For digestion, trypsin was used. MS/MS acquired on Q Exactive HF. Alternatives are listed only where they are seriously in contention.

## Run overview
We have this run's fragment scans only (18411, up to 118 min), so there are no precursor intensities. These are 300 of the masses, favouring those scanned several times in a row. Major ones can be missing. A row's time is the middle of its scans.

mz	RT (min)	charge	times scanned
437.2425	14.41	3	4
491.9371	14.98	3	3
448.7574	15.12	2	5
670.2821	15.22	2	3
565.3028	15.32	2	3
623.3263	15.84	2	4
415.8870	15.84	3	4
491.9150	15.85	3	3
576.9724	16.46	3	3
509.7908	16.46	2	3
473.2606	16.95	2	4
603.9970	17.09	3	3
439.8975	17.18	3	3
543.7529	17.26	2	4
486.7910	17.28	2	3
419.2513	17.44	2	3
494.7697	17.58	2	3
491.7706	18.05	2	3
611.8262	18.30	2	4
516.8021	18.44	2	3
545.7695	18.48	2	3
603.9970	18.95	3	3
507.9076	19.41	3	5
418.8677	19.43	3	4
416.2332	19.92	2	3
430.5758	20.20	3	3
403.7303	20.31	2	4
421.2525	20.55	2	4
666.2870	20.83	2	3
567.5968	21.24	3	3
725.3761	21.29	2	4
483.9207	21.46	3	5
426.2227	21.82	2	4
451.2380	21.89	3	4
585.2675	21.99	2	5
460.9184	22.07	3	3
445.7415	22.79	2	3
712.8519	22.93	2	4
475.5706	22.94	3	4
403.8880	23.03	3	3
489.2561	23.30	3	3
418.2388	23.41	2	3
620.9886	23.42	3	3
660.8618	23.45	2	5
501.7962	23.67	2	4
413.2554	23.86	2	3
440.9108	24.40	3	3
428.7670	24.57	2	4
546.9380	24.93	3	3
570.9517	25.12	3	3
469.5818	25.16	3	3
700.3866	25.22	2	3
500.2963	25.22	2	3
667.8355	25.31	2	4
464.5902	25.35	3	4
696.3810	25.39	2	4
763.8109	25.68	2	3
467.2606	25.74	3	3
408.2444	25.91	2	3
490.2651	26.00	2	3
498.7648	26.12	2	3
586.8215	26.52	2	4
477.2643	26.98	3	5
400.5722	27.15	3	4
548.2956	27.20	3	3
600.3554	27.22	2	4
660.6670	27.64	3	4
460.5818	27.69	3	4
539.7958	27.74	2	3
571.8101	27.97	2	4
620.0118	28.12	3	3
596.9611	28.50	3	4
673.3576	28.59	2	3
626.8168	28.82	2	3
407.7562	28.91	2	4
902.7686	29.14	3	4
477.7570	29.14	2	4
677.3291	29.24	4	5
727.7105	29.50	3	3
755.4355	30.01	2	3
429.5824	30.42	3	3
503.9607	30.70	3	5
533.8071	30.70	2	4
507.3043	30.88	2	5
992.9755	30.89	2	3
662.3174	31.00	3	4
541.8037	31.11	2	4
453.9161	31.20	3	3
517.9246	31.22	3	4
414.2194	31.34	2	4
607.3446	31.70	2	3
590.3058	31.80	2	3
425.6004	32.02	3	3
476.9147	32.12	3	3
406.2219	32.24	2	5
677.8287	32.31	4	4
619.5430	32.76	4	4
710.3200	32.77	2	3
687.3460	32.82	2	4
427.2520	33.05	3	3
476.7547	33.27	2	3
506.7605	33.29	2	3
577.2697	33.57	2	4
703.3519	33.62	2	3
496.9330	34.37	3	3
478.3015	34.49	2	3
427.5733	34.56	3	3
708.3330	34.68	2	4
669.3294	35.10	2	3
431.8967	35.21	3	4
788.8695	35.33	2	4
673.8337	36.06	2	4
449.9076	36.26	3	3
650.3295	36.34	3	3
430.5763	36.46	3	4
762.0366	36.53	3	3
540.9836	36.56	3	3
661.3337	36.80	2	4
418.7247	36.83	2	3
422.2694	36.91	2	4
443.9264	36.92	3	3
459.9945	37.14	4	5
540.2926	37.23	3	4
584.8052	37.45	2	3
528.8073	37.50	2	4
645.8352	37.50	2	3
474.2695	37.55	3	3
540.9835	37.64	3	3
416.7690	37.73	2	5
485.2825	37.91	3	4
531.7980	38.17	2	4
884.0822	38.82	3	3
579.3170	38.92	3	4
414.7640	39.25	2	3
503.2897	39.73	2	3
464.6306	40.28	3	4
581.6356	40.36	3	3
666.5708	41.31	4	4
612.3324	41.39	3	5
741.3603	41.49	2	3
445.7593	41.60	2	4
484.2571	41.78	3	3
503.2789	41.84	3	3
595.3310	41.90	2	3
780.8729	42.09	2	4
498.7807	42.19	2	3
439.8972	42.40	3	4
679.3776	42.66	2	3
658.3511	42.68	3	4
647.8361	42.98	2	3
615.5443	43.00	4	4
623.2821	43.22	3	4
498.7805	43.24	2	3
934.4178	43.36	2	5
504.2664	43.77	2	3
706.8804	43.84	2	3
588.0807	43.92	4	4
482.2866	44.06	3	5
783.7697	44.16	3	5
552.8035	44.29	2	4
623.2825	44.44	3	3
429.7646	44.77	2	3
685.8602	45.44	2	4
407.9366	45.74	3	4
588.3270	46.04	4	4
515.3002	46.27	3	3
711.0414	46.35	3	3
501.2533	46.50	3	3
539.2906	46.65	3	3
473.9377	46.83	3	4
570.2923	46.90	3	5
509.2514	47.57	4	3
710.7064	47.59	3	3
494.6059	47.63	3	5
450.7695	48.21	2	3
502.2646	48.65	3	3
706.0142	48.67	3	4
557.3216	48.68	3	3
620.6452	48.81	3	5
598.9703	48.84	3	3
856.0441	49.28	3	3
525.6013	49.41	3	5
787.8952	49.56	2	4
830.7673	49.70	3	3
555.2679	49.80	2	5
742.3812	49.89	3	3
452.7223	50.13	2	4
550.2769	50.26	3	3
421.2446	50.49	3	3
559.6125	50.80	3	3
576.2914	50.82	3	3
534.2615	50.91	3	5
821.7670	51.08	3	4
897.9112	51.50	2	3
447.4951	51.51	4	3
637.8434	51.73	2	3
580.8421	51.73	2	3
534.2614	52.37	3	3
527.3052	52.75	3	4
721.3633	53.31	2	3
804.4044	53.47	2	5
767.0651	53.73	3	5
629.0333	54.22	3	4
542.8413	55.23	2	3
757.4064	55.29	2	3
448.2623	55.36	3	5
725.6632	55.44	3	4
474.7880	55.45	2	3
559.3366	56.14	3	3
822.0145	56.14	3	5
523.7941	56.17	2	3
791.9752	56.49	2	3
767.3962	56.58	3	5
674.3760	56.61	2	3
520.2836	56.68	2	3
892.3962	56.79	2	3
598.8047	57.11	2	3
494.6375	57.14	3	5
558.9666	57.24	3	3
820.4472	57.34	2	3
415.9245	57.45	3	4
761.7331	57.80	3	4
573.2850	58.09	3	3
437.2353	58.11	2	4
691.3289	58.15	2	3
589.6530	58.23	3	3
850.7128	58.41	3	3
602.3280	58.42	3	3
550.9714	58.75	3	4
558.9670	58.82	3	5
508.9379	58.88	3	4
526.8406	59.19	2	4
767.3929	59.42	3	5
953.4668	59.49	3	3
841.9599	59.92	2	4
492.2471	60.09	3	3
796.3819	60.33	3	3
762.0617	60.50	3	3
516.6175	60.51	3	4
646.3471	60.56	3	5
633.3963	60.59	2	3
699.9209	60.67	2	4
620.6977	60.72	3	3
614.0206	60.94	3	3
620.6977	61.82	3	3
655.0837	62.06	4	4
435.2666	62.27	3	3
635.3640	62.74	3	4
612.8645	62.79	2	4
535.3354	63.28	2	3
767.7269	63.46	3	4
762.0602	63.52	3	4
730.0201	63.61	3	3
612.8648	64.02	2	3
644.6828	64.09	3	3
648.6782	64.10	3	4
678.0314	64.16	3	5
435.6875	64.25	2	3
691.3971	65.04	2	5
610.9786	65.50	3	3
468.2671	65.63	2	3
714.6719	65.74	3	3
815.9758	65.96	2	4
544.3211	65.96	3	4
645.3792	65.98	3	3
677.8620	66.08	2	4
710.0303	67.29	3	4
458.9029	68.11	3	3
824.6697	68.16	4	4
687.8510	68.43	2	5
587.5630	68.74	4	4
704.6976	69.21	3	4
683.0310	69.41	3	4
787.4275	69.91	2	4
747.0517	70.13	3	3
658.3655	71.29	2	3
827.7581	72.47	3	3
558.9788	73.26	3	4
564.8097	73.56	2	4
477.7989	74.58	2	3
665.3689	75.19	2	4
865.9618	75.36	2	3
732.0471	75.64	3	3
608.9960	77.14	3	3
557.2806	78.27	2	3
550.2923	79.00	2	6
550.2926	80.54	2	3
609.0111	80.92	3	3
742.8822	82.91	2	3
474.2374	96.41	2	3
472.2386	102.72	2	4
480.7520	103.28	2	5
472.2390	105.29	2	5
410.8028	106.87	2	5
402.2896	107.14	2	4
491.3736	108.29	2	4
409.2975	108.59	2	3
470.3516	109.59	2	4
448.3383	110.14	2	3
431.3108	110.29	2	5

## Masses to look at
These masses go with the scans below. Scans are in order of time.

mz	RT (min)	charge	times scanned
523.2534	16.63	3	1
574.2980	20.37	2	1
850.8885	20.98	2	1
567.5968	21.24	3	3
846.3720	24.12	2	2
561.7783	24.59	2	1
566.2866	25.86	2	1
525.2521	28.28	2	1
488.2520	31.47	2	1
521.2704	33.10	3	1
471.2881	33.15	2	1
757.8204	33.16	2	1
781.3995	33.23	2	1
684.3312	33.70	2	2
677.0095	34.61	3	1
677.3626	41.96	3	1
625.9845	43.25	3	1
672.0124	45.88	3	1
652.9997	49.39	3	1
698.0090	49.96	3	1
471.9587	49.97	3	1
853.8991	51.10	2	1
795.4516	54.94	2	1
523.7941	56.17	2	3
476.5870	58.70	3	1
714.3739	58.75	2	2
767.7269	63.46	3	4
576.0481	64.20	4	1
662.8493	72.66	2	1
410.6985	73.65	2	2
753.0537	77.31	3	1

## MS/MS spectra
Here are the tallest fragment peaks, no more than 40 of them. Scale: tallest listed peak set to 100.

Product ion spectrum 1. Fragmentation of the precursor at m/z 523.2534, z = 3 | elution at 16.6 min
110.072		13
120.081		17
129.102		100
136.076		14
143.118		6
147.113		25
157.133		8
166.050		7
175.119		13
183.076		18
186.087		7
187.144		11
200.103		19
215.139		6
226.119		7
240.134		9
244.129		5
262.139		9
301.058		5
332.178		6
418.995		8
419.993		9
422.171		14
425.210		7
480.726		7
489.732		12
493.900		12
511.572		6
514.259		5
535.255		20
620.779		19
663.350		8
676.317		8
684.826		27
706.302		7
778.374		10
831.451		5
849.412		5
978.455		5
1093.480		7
Plausible peptides:
1. AQKFDEADKLC(cam)DK	confident
Identified fragments:
120.081 imm(F)
129.102 y1-H2O+
147.113 y1+
183.076 b2-NH3+
200.103 b2+
244.129 y2-H2O+
262.139 y2+
332.178 y5++
422.171 y3+
425.210 y7++
480.726 y8-H2O++
489.732 y8++
535.255 y4+
620.779 y10++
663.350 y5+
676.317 y11-NH3++
684.826 y11++
778.374 y6+
849.412 y7+
978.455 y8+
1093.480 y9+

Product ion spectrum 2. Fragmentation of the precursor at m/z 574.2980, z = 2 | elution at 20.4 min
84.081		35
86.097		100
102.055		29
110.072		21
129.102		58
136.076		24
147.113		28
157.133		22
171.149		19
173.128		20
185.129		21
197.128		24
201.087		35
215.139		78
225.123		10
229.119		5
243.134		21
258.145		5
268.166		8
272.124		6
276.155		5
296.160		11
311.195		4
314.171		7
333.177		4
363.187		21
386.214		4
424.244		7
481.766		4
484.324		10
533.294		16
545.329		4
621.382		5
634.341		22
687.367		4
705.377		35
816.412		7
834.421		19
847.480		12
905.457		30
Plausible peptides:
1. ELAEATGISEK	confident
Identified fragments:
84.081 imm(K-NH3)
86.097 imm(L/I)
102.055 a1+
129.102 y1-H2O+
147.113 y1+
157.133 internal LA-CO
185.129 internal LA
201.087 internal AE
215.139 a2+
225.123 b2-H2O+
243.134 b2+
258.145 y2-H2O+
272.124 internal AEA
276.155 y2+
296.160 b3-H2O+
314.171 b3+
363.187 y3+
533.294 y5+
634.341 y6+
687.367 y7-H2O+
705.377 y7+
816.412 y8-H2O+
834.421 y8+
905.457 y9+

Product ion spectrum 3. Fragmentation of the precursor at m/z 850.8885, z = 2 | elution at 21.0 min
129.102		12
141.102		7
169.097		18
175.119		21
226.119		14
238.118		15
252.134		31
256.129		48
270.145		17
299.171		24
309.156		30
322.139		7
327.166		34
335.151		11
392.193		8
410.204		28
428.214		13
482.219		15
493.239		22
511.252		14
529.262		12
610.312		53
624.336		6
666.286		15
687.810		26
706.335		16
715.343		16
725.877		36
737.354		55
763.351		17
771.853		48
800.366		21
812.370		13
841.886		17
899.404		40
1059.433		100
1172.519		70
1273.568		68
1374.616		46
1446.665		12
Plausible peptides:
1. TGPATTIC(cam)SSDKFC(cam)R	confident
Identified fragments:
141.102 internal PA-CO
169.097 internal PA
175.119 y1+
226.119 internal GPA
238.118 b3-H2O+
252.134 internal PAT-H2O
256.129 b3+
270.145 internal PAT
299.171 a4+
309.156 b4-H2O+
327.166 b4+
335.151 y2+
410.204 b5-H2O+
428.214 b5+
482.219 y3+
511.252 b6-H2O+
529.262 b6+
610.312 y4+
624.336 b7-H2O+
687.810 y11++
771.853 y13++
800.366 y14++
812.370 y6+
841.886 parent-H2O++
899.404 y7+
1059.433 y8+
1172.519 y9+
1273.568 y10+
1374.616 y11+

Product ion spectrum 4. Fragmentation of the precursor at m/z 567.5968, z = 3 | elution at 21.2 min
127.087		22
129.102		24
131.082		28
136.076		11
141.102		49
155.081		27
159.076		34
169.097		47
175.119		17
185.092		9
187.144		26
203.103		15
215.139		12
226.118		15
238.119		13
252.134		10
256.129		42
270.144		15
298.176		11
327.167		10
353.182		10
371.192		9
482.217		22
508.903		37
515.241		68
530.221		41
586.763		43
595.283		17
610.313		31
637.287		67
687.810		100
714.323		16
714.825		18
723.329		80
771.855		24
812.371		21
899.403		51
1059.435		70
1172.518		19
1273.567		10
Same neutral mass as scan 3, in a different charge state and at about the same time. Recurring here: that scan's y4+, y6+, y7+, y8+, y9+, y10+, y11++ and y13++.
Plausible peptides:
1. TGPATTIC(cam)SSDKFC(cam)R	confident
Identified fragments:
127.087 internal GP-CO
131.082 a2+
141.102 internal PA-CO
155.081 internal GP
159.076 b2+
169.097 internal PA
175.119 y1+
185.092 internal TT-H2O
187.144 internal TI-CO
203.103 internal TT
215.139 internal TI
226.118 internal GPA
238.119 b3-H2O+
252.134 internal PAT-H2O
256.129 b3+
270.144 internal PAT
327.167 b4+
371.192 internal PATT
482.217 y3+
530.221 y8++
586.763 y9++
610.313 y4+
637.287 y10++
687.810 y11++
714.323 y12-H2O++
714.825 y12-H2O++ M+1
723.329 y12++
771.855 y13++
812.371 y6+
899.403 y7+
1059.435 y8+
1172.518 y9+
1273.567 y10+

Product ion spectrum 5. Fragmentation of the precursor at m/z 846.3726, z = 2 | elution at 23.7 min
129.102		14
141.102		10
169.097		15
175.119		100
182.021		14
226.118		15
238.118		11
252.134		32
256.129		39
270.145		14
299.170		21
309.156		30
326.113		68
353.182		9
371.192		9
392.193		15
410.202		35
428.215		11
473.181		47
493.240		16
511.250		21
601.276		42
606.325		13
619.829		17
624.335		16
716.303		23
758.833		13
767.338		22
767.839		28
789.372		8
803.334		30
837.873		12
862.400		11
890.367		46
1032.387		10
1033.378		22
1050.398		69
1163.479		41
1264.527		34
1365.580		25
Compared with scan 3, this peptide measures about 9.03 Da lighter. Recurring here: that scan's b3+, b5+ and y1+. Shifted by that mass: that scan's y2+ to 326.113, y3+ to 473.181, y4+ to 601.276, y6+ to 803.334, y7+ to 890.367.
Plausible peptides:
1. TGPATTIC(cam)SSDKFC(triox)R	probable
Identified fragments:
141.102 internal PA-CO
169.097 internal PA
175.119 y1+
226.118 internal GPA
238.118 b3-H2O+
252.134 internal PAT-H2O
256.129 b3+
270.145 internal PAT
309.156 b4-H2O+
326.113 y2+
371.192 internal PATT
410.202 b5-H2O+
428.215 b5+
473.181 y3+
511.250 b6-H2O+
601.276 y4+
624.335 b7-H2O+
716.303 y5+
767.338 y13++
767.839 y13++ M+1
803.334 y6+
890.367 y7+
1032.387 y8-H2O+
1033.378 y8-NH3+
1050.398 y8+
1163.479 y9+
1264.527 y10+
1365.580 y11+

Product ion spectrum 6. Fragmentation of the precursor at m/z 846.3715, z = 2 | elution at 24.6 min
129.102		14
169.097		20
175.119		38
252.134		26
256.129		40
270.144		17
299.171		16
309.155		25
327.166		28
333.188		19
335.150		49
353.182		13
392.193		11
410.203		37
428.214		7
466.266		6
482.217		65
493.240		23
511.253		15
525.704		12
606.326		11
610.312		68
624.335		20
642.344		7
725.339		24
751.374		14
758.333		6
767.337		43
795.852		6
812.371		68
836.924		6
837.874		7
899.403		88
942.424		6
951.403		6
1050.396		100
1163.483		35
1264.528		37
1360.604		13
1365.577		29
The same precursor as scan 5. A modification may sit on another residue here, which would move the fragments between the two sites. Recurring here: scan 5's b3+, b5+, y1+, y8+, y9+, y10+, y11+ and y13++.
Plausible peptides:
1. TGPATTIC(triox)SSDKFC(cam)R	probable
Identified fragments:
169.097 internal PA
175.119 y1+
252.134 internal PAT-H2O
256.129 b3+
270.144 internal PAT
299.171 a4+
309.155 b4-H2O+
327.166 b4+
335.150 y2+
410.203 b5-H2O+
428.214 b5+
482.217 y3+
511.253 b6-H2O+
525.704 y8++
610.312 y4+
624.335 b7-H2O+
642.344 b7+
725.339 y5+
758.333 y13-H2O++
767.337 y13++
795.852 y14++
812.371 y6+
899.403 y7+
1050.396 y8+
1163.483 y9+
1264.528 y10+
1365.577 y11+

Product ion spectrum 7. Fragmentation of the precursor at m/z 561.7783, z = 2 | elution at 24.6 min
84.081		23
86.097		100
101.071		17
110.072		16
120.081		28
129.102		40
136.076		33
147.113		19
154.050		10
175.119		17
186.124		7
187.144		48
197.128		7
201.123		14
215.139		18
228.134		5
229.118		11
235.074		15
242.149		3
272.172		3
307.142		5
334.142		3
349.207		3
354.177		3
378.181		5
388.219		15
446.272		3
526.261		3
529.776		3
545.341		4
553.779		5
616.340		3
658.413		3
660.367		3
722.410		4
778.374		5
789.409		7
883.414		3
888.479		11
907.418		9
Plausible peptides:
1. SM(ox)VEDVTGLR	confident
Identified fragments:
86.097 imm(L/I)
175.119 y1+
235.074 b2+
334.142 b3+
446.272 y4+
529.776 parent-CH4SO++
545.341 y5+
660.367 y6+
789.409 y7+
888.479 y8+

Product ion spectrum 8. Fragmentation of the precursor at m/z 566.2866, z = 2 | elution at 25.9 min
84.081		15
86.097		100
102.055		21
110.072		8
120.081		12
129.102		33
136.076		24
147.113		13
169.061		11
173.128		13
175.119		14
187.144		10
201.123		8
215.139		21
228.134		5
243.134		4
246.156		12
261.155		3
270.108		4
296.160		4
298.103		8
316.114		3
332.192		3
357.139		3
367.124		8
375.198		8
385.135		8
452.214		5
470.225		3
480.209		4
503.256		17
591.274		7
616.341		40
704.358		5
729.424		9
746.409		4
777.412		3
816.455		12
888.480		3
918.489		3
Plausible peptides:
1. EGESILQEAR	confident
Identified fragments:
86.097 imm(L/I)
102.055 a1+
169.061 b2-H2O+
173.128 internal SI-CO
175.119 y1+
201.123 internal SI
246.156 y2+
298.103 b3-H2O+
316.114 b3+
375.198 y3+
385.135 b4-H2O+
503.256 y4+
616.341 y5+
729.424 y6+
816.455 y7+

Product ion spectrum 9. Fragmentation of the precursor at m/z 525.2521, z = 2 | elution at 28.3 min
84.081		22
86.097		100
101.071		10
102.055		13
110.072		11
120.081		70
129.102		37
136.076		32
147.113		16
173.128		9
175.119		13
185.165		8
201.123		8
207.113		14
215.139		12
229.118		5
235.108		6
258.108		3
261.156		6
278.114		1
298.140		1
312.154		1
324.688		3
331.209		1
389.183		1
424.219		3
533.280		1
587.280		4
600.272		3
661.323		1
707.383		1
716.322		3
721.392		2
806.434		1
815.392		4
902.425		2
Plausible peptides:
1. FSVEYYNK	confident
Identified fragments:
84.081 imm(K-NH3)
102.055 imm(E)
120.081 imm(F)
129.102 y1-H2O+
136.076 imm(Y)
147.113 y1+
207.113 a2+
235.108 b2+
261.156 y2+
424.219 y3+
587.280 y4+
716.322 y5+
815.392 y6+
902.425 y7+

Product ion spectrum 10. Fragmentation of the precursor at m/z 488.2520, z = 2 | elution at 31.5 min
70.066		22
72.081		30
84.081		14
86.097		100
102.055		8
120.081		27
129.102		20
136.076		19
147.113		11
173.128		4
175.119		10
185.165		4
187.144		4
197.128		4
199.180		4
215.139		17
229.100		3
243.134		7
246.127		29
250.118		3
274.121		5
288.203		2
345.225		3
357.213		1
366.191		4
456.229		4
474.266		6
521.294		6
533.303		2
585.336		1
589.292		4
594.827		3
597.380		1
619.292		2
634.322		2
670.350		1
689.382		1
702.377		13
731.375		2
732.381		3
Plausible peptides:
1. C(cam)ILDEGIR	confident
Identified fragments:
86.097 imm(L/I)
102.055 imm(E)
175.119 y1+
246.127 a2+
274.121 b2+
288.203 y2+
345.225 y3+
474.266 y4+
589.292 y5+
702.377 y6+

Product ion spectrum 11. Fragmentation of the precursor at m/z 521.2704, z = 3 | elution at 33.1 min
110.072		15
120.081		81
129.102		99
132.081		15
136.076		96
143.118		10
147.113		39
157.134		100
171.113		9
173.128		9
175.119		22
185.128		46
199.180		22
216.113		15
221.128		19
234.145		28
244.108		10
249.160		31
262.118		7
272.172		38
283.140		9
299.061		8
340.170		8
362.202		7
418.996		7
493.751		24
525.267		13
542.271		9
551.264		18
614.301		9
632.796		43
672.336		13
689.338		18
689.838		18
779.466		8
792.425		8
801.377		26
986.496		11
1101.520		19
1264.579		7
Plausible peptides:
1. ALIYDGKEFYQSK	confident
Identified fragments:
120.081 imm(F)
129.102 y1-H2O+
136.076 imm(Y)
147.113 y1+
157.134 a2+
185.128 b2+
234.145 y2+
362.202 y3+
493.751 y8++
525.267 y4+
551.264 y9++
632.796 y10++
672.336 y5+
689.338 y11++
689.838 y11++ M+1
801.377 y6+
986.496 y8+
1101.520 y9+
1264.579 y10+

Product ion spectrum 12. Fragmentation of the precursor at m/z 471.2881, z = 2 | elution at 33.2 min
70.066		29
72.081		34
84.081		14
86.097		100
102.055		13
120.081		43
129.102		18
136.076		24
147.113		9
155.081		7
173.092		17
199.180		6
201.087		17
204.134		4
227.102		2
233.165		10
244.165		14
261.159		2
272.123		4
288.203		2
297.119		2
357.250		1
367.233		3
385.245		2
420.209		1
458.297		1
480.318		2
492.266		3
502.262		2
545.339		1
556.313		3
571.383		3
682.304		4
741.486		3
Plausible peptides:
1. AEAVLTLPK	confident
Identified fragments:
70.066 imm(P)
72.081 imm(V)
84.081 imm(K-NH3)
86.097 imm(L/I)
102.055 imm(E)
129.102 y1-H2O+
147.113 y1+
173.092 a2+
201.087 b2+
244.165 y2+
272.123 b3+
357.250 y3+
385.245 internal AVLT
458.297 y4+
571.383 y5+
741.486 y7+

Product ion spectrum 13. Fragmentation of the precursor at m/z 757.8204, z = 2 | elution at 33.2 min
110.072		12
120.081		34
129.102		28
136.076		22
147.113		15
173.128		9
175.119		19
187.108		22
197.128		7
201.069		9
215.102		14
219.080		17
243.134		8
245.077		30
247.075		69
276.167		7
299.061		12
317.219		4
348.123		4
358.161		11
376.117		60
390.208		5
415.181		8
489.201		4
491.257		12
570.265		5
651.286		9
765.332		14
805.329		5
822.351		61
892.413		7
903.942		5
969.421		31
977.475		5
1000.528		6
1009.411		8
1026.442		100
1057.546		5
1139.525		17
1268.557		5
Plausible peptides:
1. MDELGFGNC(cam)TNTR	confident
Identified fragments:
120.081 imm(F)
175.119 y1+
219.080 a2+
243.134 internal EL
245.077 internal DE
247.075 b2+
276.167 y2+
348.123 a3+
358.161 internal DEL
376.117 b3+
390.208 y3+
415.181 internal DELG
489.201 b4+
491.257 y4+
570.265 y10++
651.286 y5+
765.332 y6+
805.329 y7-NH3+
822.351 y7+
969.421 y8+
1009.411 y9-NH3+
1026.442 y9+
1139.525 y10+
1268.557 y11+

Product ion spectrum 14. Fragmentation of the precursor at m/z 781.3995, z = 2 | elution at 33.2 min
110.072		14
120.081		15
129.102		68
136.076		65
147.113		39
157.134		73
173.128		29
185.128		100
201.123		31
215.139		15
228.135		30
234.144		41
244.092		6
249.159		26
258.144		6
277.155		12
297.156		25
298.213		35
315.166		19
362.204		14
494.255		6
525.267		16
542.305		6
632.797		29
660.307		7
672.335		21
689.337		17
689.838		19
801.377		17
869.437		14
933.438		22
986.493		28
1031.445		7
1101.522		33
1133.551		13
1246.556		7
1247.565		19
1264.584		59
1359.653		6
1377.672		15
Same neutral mass as scan 11, in a different charge state and at about the same time. Recurring here: that scan's y4+, y5+, y6+, y8+, y9+, y10+, y10++ and y11++.
Plausible peptides:
1. ALIYDGKEFYQSK	confident
Identified fragments:
120.081 imm(F)
129.102 y1-H2O+
136.076 imm(Y)
147.113 y1+
157.134 a2+
185.128 b2+
234.144 y2+
249.159 internal IY-CO
258.144 internal KE
277.155 internal IY
297.156 internal GKE-H2O
298.213 b3+
315.166 internal GKE
362.204 y3+
525.267 y4+
632.797 y10++
672.335 y5+
689.337 y11++
689.838 y11++ M+1
801.377 y6+
986.493 y8+
1101.522 y9+
1247.565 y10-NH3+
1264.584 y10+
1359.653 y11-H2O+
1377.672 y11+

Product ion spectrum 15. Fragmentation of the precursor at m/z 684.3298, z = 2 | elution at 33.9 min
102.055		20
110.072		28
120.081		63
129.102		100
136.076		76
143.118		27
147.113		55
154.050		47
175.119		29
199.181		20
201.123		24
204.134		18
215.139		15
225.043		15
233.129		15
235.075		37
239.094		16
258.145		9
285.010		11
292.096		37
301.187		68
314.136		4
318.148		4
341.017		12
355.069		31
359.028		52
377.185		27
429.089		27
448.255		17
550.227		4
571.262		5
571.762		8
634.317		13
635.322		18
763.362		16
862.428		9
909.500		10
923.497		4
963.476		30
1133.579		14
Plausible peptides:
1. SM(ox)GITVEGEFPGK	confident
Identified fragments:
102.055 imm(E)
120.081 imm(F)
129.102 y1-H2O+
147.113 y1+
204.134 y2+
235.075 b2+
292.096 b3+
301.187 y3+
318.148 internal M(ox)GI
448.255 y4+
634.317 y6+
763.362 y7+
862.428 y8+
963.476 y9+
1133.579 y11+

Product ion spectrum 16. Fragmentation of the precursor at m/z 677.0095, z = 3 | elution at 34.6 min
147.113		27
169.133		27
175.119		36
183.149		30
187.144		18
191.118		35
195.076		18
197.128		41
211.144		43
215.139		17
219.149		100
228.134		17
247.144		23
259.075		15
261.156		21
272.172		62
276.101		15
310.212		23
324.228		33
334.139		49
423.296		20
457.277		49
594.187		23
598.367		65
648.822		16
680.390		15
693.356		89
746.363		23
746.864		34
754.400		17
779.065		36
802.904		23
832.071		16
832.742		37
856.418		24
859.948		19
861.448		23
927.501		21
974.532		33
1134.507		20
Plausible peptides:
1. FVQM(ox)YGDVVLEM(ox)KPVNK	probable
Identified fragments:
147.113 y1+
219.149 a2+
247.144 b2+
261.156 y2+
457.277 y4+
754.400 y13++
861.448 y7+
974.532 y8+

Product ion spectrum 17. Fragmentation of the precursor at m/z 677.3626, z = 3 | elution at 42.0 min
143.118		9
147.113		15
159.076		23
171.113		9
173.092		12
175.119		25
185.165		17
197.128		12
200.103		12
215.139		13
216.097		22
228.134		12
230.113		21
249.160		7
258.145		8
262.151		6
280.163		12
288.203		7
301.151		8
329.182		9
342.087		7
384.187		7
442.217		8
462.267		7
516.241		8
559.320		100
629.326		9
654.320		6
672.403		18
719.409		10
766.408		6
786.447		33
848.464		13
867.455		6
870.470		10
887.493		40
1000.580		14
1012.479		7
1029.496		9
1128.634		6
Plausible peptides:
1. TGAATNINSAQITNLPTVSR at M+1	confident
Identified fragments:
159.076 b2+
173.092 internal AT
175.119 y1+
197.128 internal IT-H2O
200.103 internal AQ
215.139 internal IT
216.097 internal TN
228.134 internal NI
230.113 b3+
262.151 y2+
280.163 y5++
301.151 b4+
329.182 internal TNI
384.187 b5-H2O+
462.267 y4+
516.241 b6+
559.320 y5+
629.326 b7+
672.403 y6+
786.447 y7+
870.470 y8-NH3+
887.493 y8+
1000.580 y9+
1029.496 b11+
1128.634 y10+

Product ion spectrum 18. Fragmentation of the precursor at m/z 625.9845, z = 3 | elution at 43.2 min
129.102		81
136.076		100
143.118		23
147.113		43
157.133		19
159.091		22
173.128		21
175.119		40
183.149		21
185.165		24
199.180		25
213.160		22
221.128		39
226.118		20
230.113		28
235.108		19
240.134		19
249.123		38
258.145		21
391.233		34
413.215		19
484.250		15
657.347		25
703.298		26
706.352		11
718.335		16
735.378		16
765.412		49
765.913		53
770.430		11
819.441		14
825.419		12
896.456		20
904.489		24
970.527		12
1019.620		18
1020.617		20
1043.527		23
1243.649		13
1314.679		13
Plausible peptides:
1. VGGNYAASLFANNLAHEK	probable
Identified fragments:
129.102 a2+
136.076 imm(Y)
147.113 y1+
230.113 internal AAS
258.145 y2-H2O+
413.215 y3+
484.250 y4+
703.298 b8-NH3+
825.419 y7+
896.456 y8+
1043.527 y9+
1243.649 y11+
1314.679 y12+

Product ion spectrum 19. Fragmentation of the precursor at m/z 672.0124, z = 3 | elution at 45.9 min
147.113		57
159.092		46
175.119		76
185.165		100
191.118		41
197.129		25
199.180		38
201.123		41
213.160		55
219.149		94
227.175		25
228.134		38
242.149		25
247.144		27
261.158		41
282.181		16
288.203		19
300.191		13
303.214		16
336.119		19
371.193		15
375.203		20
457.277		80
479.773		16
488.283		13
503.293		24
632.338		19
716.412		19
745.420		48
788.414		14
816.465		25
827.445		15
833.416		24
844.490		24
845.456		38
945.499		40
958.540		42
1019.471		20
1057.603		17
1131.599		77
Plausible peptides:
1. FVQM(ox)YGDVVLEMKPVNK at M+1	confident
Identified fragments:
147.113 y1+
219.149 a2+
247.144 b2+
261.158 y2+
336.119 internal YGD
371.193 internal GDVV
375.203 b3+
457.277 y4+
479.773 y8++
716.412 y6+
827.445 y7-H2O+
845.456 y7+
958.540 y8+
1057.603 y9+

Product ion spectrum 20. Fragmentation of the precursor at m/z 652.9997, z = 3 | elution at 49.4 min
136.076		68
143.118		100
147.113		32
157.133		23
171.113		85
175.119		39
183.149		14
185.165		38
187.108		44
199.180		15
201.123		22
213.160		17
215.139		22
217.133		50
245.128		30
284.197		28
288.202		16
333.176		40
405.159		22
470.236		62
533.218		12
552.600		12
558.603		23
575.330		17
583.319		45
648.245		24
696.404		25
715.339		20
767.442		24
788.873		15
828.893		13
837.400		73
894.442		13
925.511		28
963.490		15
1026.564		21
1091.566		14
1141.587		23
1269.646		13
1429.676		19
Plausible peptides:
1. GILPFC(cam)QDTGTAIIHGEK	confident
Identified fragments:
143.118 a2+
147.113 y1+
171.113 b2+
217.133 internal PF-CO
245.128 internal PF
284.197 b3+
333.176 y3+
405.159 internal PFC(cam)
470.236 y4+
533.218 internal PFC(cam)Q
558.603 y15+++
583.319 y5+
648.245 internal PFC(cam)QD
696.404 y6+
715.339 y13++
767.442 y7+
788.873 y14++
828.893 y15-NH3++
837.400 y15++
925.511 y9+
1026.564 y10+
1141.587 y11+
1269.646 y12+
1429.676 y13+

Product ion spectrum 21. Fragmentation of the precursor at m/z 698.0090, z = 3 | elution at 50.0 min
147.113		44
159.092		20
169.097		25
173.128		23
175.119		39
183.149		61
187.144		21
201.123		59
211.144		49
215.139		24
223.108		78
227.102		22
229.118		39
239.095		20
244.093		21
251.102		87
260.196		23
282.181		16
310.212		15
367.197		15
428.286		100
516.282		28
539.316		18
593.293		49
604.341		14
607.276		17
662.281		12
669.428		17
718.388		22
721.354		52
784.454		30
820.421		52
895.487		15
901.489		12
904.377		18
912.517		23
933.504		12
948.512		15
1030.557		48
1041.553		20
Plausible peptides:
1. IDTM(ox)NANQFEQDIQPALK	confident
Identified fragments:
147.113 y1+
201.123 a2+
229.118 b2+
260.196 y2+
282.181 internal PAL
428.286 y4+
539.316 y5-NH3+
662.281 b6+
669.428 y6+
784.454 y7+
895.487 y8-NH3+
904.377 b8+
912.517 y8+
1041.553 y9+

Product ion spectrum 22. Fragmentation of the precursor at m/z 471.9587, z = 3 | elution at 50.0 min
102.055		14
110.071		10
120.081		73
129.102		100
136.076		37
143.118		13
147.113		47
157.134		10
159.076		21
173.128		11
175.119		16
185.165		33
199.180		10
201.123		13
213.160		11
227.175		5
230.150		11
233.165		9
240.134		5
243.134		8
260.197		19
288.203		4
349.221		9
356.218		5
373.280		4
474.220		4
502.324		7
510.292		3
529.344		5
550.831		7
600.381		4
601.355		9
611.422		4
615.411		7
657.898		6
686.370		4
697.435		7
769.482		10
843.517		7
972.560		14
Plausible peptides:
1. VLTKEDIIEIIK	confident
Identified fragments:
102.055 imm(E)
129.102 y1-H2O+
147.113 y1+
185.165 a2+
213.160 b2+
260.197 y2+
356.218 internal IIE
373.280 y3+
474.220 internal TKED
502.324 y4+
550.831 y9++
601.355 y10++
615.411 y5+
657.898 y11++
686.370 b6+
843.517 y7+
972.560 y8+

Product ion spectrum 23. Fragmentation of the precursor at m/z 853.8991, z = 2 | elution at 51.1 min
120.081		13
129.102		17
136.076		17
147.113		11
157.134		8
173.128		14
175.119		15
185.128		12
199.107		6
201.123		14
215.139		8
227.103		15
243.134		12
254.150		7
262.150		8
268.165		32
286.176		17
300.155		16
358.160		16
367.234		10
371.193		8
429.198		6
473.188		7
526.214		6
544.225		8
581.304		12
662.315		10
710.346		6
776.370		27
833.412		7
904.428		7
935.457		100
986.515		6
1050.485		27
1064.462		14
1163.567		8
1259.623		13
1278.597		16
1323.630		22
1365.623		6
Plausible peptides:
1. ADLEDLDPQESAFTR	confident
Identified fragments:
120.081 imm(F)
175.119 y1+
215.139 internal LE-CO
243.134 internal LE
300.155 b3+
358.160 internal DLE
429.198 b4+
473.188 internal DLED
526.214 b5-H2O+
544.225 b5+
581.304 y5+
710.346 y6+
935.457 y8+
1050.485 y9+
1163.567 y10+
1278.597 y11+

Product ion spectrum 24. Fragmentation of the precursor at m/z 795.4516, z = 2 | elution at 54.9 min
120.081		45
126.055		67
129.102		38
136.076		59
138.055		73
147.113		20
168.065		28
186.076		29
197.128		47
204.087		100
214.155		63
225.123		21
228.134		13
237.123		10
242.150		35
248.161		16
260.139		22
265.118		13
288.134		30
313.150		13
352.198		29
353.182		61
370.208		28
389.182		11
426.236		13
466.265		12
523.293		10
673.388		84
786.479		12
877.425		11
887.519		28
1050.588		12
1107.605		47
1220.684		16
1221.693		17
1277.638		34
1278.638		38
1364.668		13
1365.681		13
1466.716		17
Plausible peptides:
1. QIQLGYTLPTNLTK	confident
Identified fragments:
129.102 y1-H2O+
136.076 imm(Y)
147.113 y1+
214.155 a2+
225.123 b2-NH3+
228.134 internal NL
237.123 internal YT-CO
242.150 b2+
248.161 y2+
265.118 internal YT
313.150 internal PTN
352.198 b3-H2O+
353.182 b3-NH3+
370.208 b3+
426.236 internal LPTN
466.265 b4-NH3+
523.293 b5-NH3+
673.388 y6+
786.479 y7+
887.519 y8+
1050.588 y9+
1107.605 y10+
1220.684 y11+
1221.693 y11+ M+1

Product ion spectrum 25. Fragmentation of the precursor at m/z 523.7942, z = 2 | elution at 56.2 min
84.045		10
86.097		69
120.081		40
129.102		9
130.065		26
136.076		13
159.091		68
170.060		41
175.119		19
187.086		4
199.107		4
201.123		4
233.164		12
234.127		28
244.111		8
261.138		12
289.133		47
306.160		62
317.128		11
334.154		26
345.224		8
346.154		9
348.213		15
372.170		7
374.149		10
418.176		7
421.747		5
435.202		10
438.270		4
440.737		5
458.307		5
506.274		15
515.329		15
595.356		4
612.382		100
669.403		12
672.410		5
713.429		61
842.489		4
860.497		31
Plausible peptides:
1. WFTPGIGLR	confident
Identified fragments:
86.097 imm(L/I)
120.081 imm(F)
159.091 imm(W)
175.119 y1+
199.107 internal TP
306.160 a2+
334.154 b2+
345.224 y3+
348.213 y7-H2O++
421.747 y8-H2O++
435.202 b3+
438.270 internal PGIGL
458.307 y4+
515.329 y5+
595.356 y6-NH3+
612.382 y6+
713.429 y7+
842.489 y8-H2O+
860.497 y8+

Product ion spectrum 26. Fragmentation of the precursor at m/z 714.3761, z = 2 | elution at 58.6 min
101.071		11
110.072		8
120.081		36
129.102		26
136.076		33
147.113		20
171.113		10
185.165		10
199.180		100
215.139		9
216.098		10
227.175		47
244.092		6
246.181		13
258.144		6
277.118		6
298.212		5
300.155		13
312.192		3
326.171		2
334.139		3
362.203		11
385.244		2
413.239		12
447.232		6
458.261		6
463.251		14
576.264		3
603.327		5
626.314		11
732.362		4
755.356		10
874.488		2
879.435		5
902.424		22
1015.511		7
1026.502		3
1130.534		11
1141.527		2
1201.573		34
Plausible peptides:
1. IIADIFEYTSQK	confident
Identified fragments:
101.071 imm(Q)
120.081 imm(F)
129.102 y1-H2O+
136.076 imm(Y)
147.113 y1+
199.180 a2+
216.098 internal SQ
227.175 b2+
258.144 y2-NH3+
277.118 internal FE
298.212 b3+
300.155 internal IAD
362.203 y3+
385.244 a4+
413.239 b4+
463.251 y4+
626.314 y5+
755.356 y6+
902.424 y7+
1015.511 y8+
1130.534 y9+
1201.573 y10+

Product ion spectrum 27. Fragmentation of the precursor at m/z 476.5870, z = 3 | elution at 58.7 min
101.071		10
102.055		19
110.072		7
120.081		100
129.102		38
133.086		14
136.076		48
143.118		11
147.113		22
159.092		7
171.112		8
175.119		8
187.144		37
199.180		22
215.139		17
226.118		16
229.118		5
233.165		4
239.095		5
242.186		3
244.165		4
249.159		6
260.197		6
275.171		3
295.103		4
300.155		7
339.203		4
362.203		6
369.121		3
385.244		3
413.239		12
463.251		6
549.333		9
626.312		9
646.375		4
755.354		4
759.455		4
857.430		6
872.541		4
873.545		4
The same neutral mass as scan 26, at another charge and at about the same time. Shared peaks include scan 26's b4+, y1+, y3+, y4+, y5+ and y6+.
Plausible peptides:
1. IIADIFEYTSQK	confident
Identified fragments:
101.071 imm(Q)
102.055 imm(E)
120.081 imm(F)
129.102 y1-H2O+
136.076 imm(Y)
147.113 y1+
199.180 a2+
229.118 internal DI
275.171 y2+
300.155 internal IAD
362.203 y3+
385.244 a4+
413.239 b4+
463.251 y4+
626.312 y5+
755.354 y6+

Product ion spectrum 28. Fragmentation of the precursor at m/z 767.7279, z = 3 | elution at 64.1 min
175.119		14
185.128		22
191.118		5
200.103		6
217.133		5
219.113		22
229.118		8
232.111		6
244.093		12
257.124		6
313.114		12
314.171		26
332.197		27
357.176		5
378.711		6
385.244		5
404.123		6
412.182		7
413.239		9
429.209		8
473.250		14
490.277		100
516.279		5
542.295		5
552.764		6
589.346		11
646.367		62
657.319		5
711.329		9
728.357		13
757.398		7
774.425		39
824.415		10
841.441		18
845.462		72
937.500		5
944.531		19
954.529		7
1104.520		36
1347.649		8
Plausible peptides:
1. LAEVSNNIIDQC(cam)VAQGVPFAR	confident
Identified fragments:
175.119 y1+
185.128 b2+
191.118 internal FA-CO
200.103 internal AQ
219.113 internal FA
229.118 internal EV
244.093 internal DQ
257.124 internal AQG
314.171 b3+
357.176 internal IDQ
385.244 a4+
404.123 internal DQC(cam)
413.239 b4+
429.209 internal SNNI
473.250 y4-NH3+
490.277 y4+
589.346 y5+
646.367 y6+
711.329 b7-NH3+
728.357 b7+
757.398 y7-NH3+
774.425 y7+
824.415 b8-NH3+
841.441 b8+
845.462 y8+
937.500 b9-NH3+
944.531 y9+
954.529 b9+
1347.649 y12+

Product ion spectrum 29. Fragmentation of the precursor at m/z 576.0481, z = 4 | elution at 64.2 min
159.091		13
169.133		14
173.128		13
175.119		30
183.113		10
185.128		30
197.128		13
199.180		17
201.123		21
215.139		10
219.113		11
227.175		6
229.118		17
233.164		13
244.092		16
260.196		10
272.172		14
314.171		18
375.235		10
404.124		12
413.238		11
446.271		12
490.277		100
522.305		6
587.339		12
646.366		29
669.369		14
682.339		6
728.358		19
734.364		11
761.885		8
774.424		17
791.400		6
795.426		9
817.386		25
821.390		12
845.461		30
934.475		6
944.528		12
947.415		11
Same neutral mass as scan 28, in a different charge state and at about the same time. Shared peaks include that scan's b4+, b7+, y1+, y4+, y6+, y7+, y8+ and y9+.
Plausible peptides:
1. LAEVSNNIIDQC(cam)VAQGVPFAR	confident
Identified fragments:
169.133 internal VP-CO
175.119 y1+
185.128 b2+
197.128 internal VP
199.180 internal II-CO
201.123 internal EV-CO
219.113 internal FA
227.175 internal II
229.118 internal EV
244.092 internal DQ
314.171 b3+
404.124 internal DQC(cam)
413.238 b4+
490.277 y4+
646.366 y6+
728.358 b7+
774.424 y7+
845.461 y8+
944.528 y9+

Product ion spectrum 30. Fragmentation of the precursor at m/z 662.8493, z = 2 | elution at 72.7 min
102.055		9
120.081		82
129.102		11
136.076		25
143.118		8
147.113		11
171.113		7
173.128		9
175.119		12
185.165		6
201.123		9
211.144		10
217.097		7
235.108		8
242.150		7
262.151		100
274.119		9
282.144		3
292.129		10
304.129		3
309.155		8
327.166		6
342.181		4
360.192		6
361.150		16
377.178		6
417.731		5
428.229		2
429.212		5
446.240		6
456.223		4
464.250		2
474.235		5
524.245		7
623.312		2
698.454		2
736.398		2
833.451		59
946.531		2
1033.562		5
Plausible peptides:
1. GSFSLPLVFN(deam)SR	confident
Identified fragments:
120.081 imm(F)
173.128 internal SL-CO
175.119 y1+
201.123 internal SL
211.144 internal LP
217.097 internal SF-H2O
235.108 internal SF
262.151 y2+
274.119 b3-H2O+
292.129 b3+
360.192 y6-NH3++
361.150 b4-H2O+
377.178 y3+
474.235 b5-H2O+
524.245 y4+
623.312 y5+
736.398 y6+
833.451 y7+
946.531 y8+
1033.562 y9+

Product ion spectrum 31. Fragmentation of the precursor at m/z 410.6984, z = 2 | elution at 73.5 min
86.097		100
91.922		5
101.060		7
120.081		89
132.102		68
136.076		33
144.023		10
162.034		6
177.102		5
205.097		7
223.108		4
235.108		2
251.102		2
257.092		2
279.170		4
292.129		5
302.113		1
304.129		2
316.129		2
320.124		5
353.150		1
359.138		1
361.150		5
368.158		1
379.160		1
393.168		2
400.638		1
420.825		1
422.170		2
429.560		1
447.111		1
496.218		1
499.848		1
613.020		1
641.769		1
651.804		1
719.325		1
Plausible peptides: unknown

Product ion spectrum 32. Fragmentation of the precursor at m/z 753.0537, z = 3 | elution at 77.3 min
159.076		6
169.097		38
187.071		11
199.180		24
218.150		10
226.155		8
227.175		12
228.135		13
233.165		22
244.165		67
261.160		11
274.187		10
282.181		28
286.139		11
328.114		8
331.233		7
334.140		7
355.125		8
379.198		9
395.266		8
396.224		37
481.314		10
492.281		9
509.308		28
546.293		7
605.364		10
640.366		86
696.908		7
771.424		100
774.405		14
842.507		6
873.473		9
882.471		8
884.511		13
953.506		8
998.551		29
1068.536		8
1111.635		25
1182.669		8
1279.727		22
Plausible peptides:
1. LFGEVVEVASSADANYTFIPK	probable
Identified fragments:
226.155 y2-H2O+
233.165 a2+
244.165 y2+
261.160 b2+
286.139 internal GEV
334.140 internal FGE
546.293 b5+
605.364 y5+
774.405 b7+
873.473 b8+
882.471 y7+
953.506 y8+
1068.536 y9+

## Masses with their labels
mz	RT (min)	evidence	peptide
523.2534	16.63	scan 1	AQKFDEADKLC(cam)DK
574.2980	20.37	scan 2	ELAEATGISEK
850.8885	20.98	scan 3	TGPATTIC(cam)SSDKFC(cam)R
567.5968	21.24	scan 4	TGPATTIC(cam)SSDKFC(cam)R
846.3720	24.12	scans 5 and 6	TGPATTIC(triox)SSDKFC(cam)R
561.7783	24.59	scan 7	SM(ox)VEDVTGLR
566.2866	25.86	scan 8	EGESILQEAR
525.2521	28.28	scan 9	FSVEYYNK
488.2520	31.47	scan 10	C(cam)ILDEGIR
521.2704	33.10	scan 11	ALIYDGKEFYQSK
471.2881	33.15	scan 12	AEAVLTLPK
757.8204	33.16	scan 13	MDELGFGNC(cam)TNTR
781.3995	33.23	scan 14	ALIYDGKEFYQSK
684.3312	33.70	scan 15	SM(ox)GITVEGEFPGK
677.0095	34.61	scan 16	FVQM(ox)YGDVVLEM(ox)KPVNK
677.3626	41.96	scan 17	TGAATNINSAQITNLPTVSR at M+1
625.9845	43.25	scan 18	VGGNYAASLFANNLAHEK
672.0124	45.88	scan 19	FVQM(ox)YGDVVLEMKPVNK at M+1
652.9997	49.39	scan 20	GILPFC(cam)QDTGTAIIHGEK
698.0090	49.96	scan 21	IDTM(ox)NANQFEQDIQPALK
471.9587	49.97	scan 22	VLTKEDIIEIIK
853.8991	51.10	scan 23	ADLEDLDPQESAFTR
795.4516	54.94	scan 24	QIQLGYTLPTNLTK
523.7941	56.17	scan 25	WFTPGIGLR
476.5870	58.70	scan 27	IIADIFEYTSQK
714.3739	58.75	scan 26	IIADIFEYTSQK
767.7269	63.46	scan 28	LAEVSNNIIDQC(cam)VAQGVPFAR
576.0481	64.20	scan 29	LAEVSNNIIDQC(cam)VAQGVPFAR
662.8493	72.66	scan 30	GSFSLPLVFN(deam)SR
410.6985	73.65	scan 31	unassigned
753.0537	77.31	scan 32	LFGEVVEVASSADANYTFIPK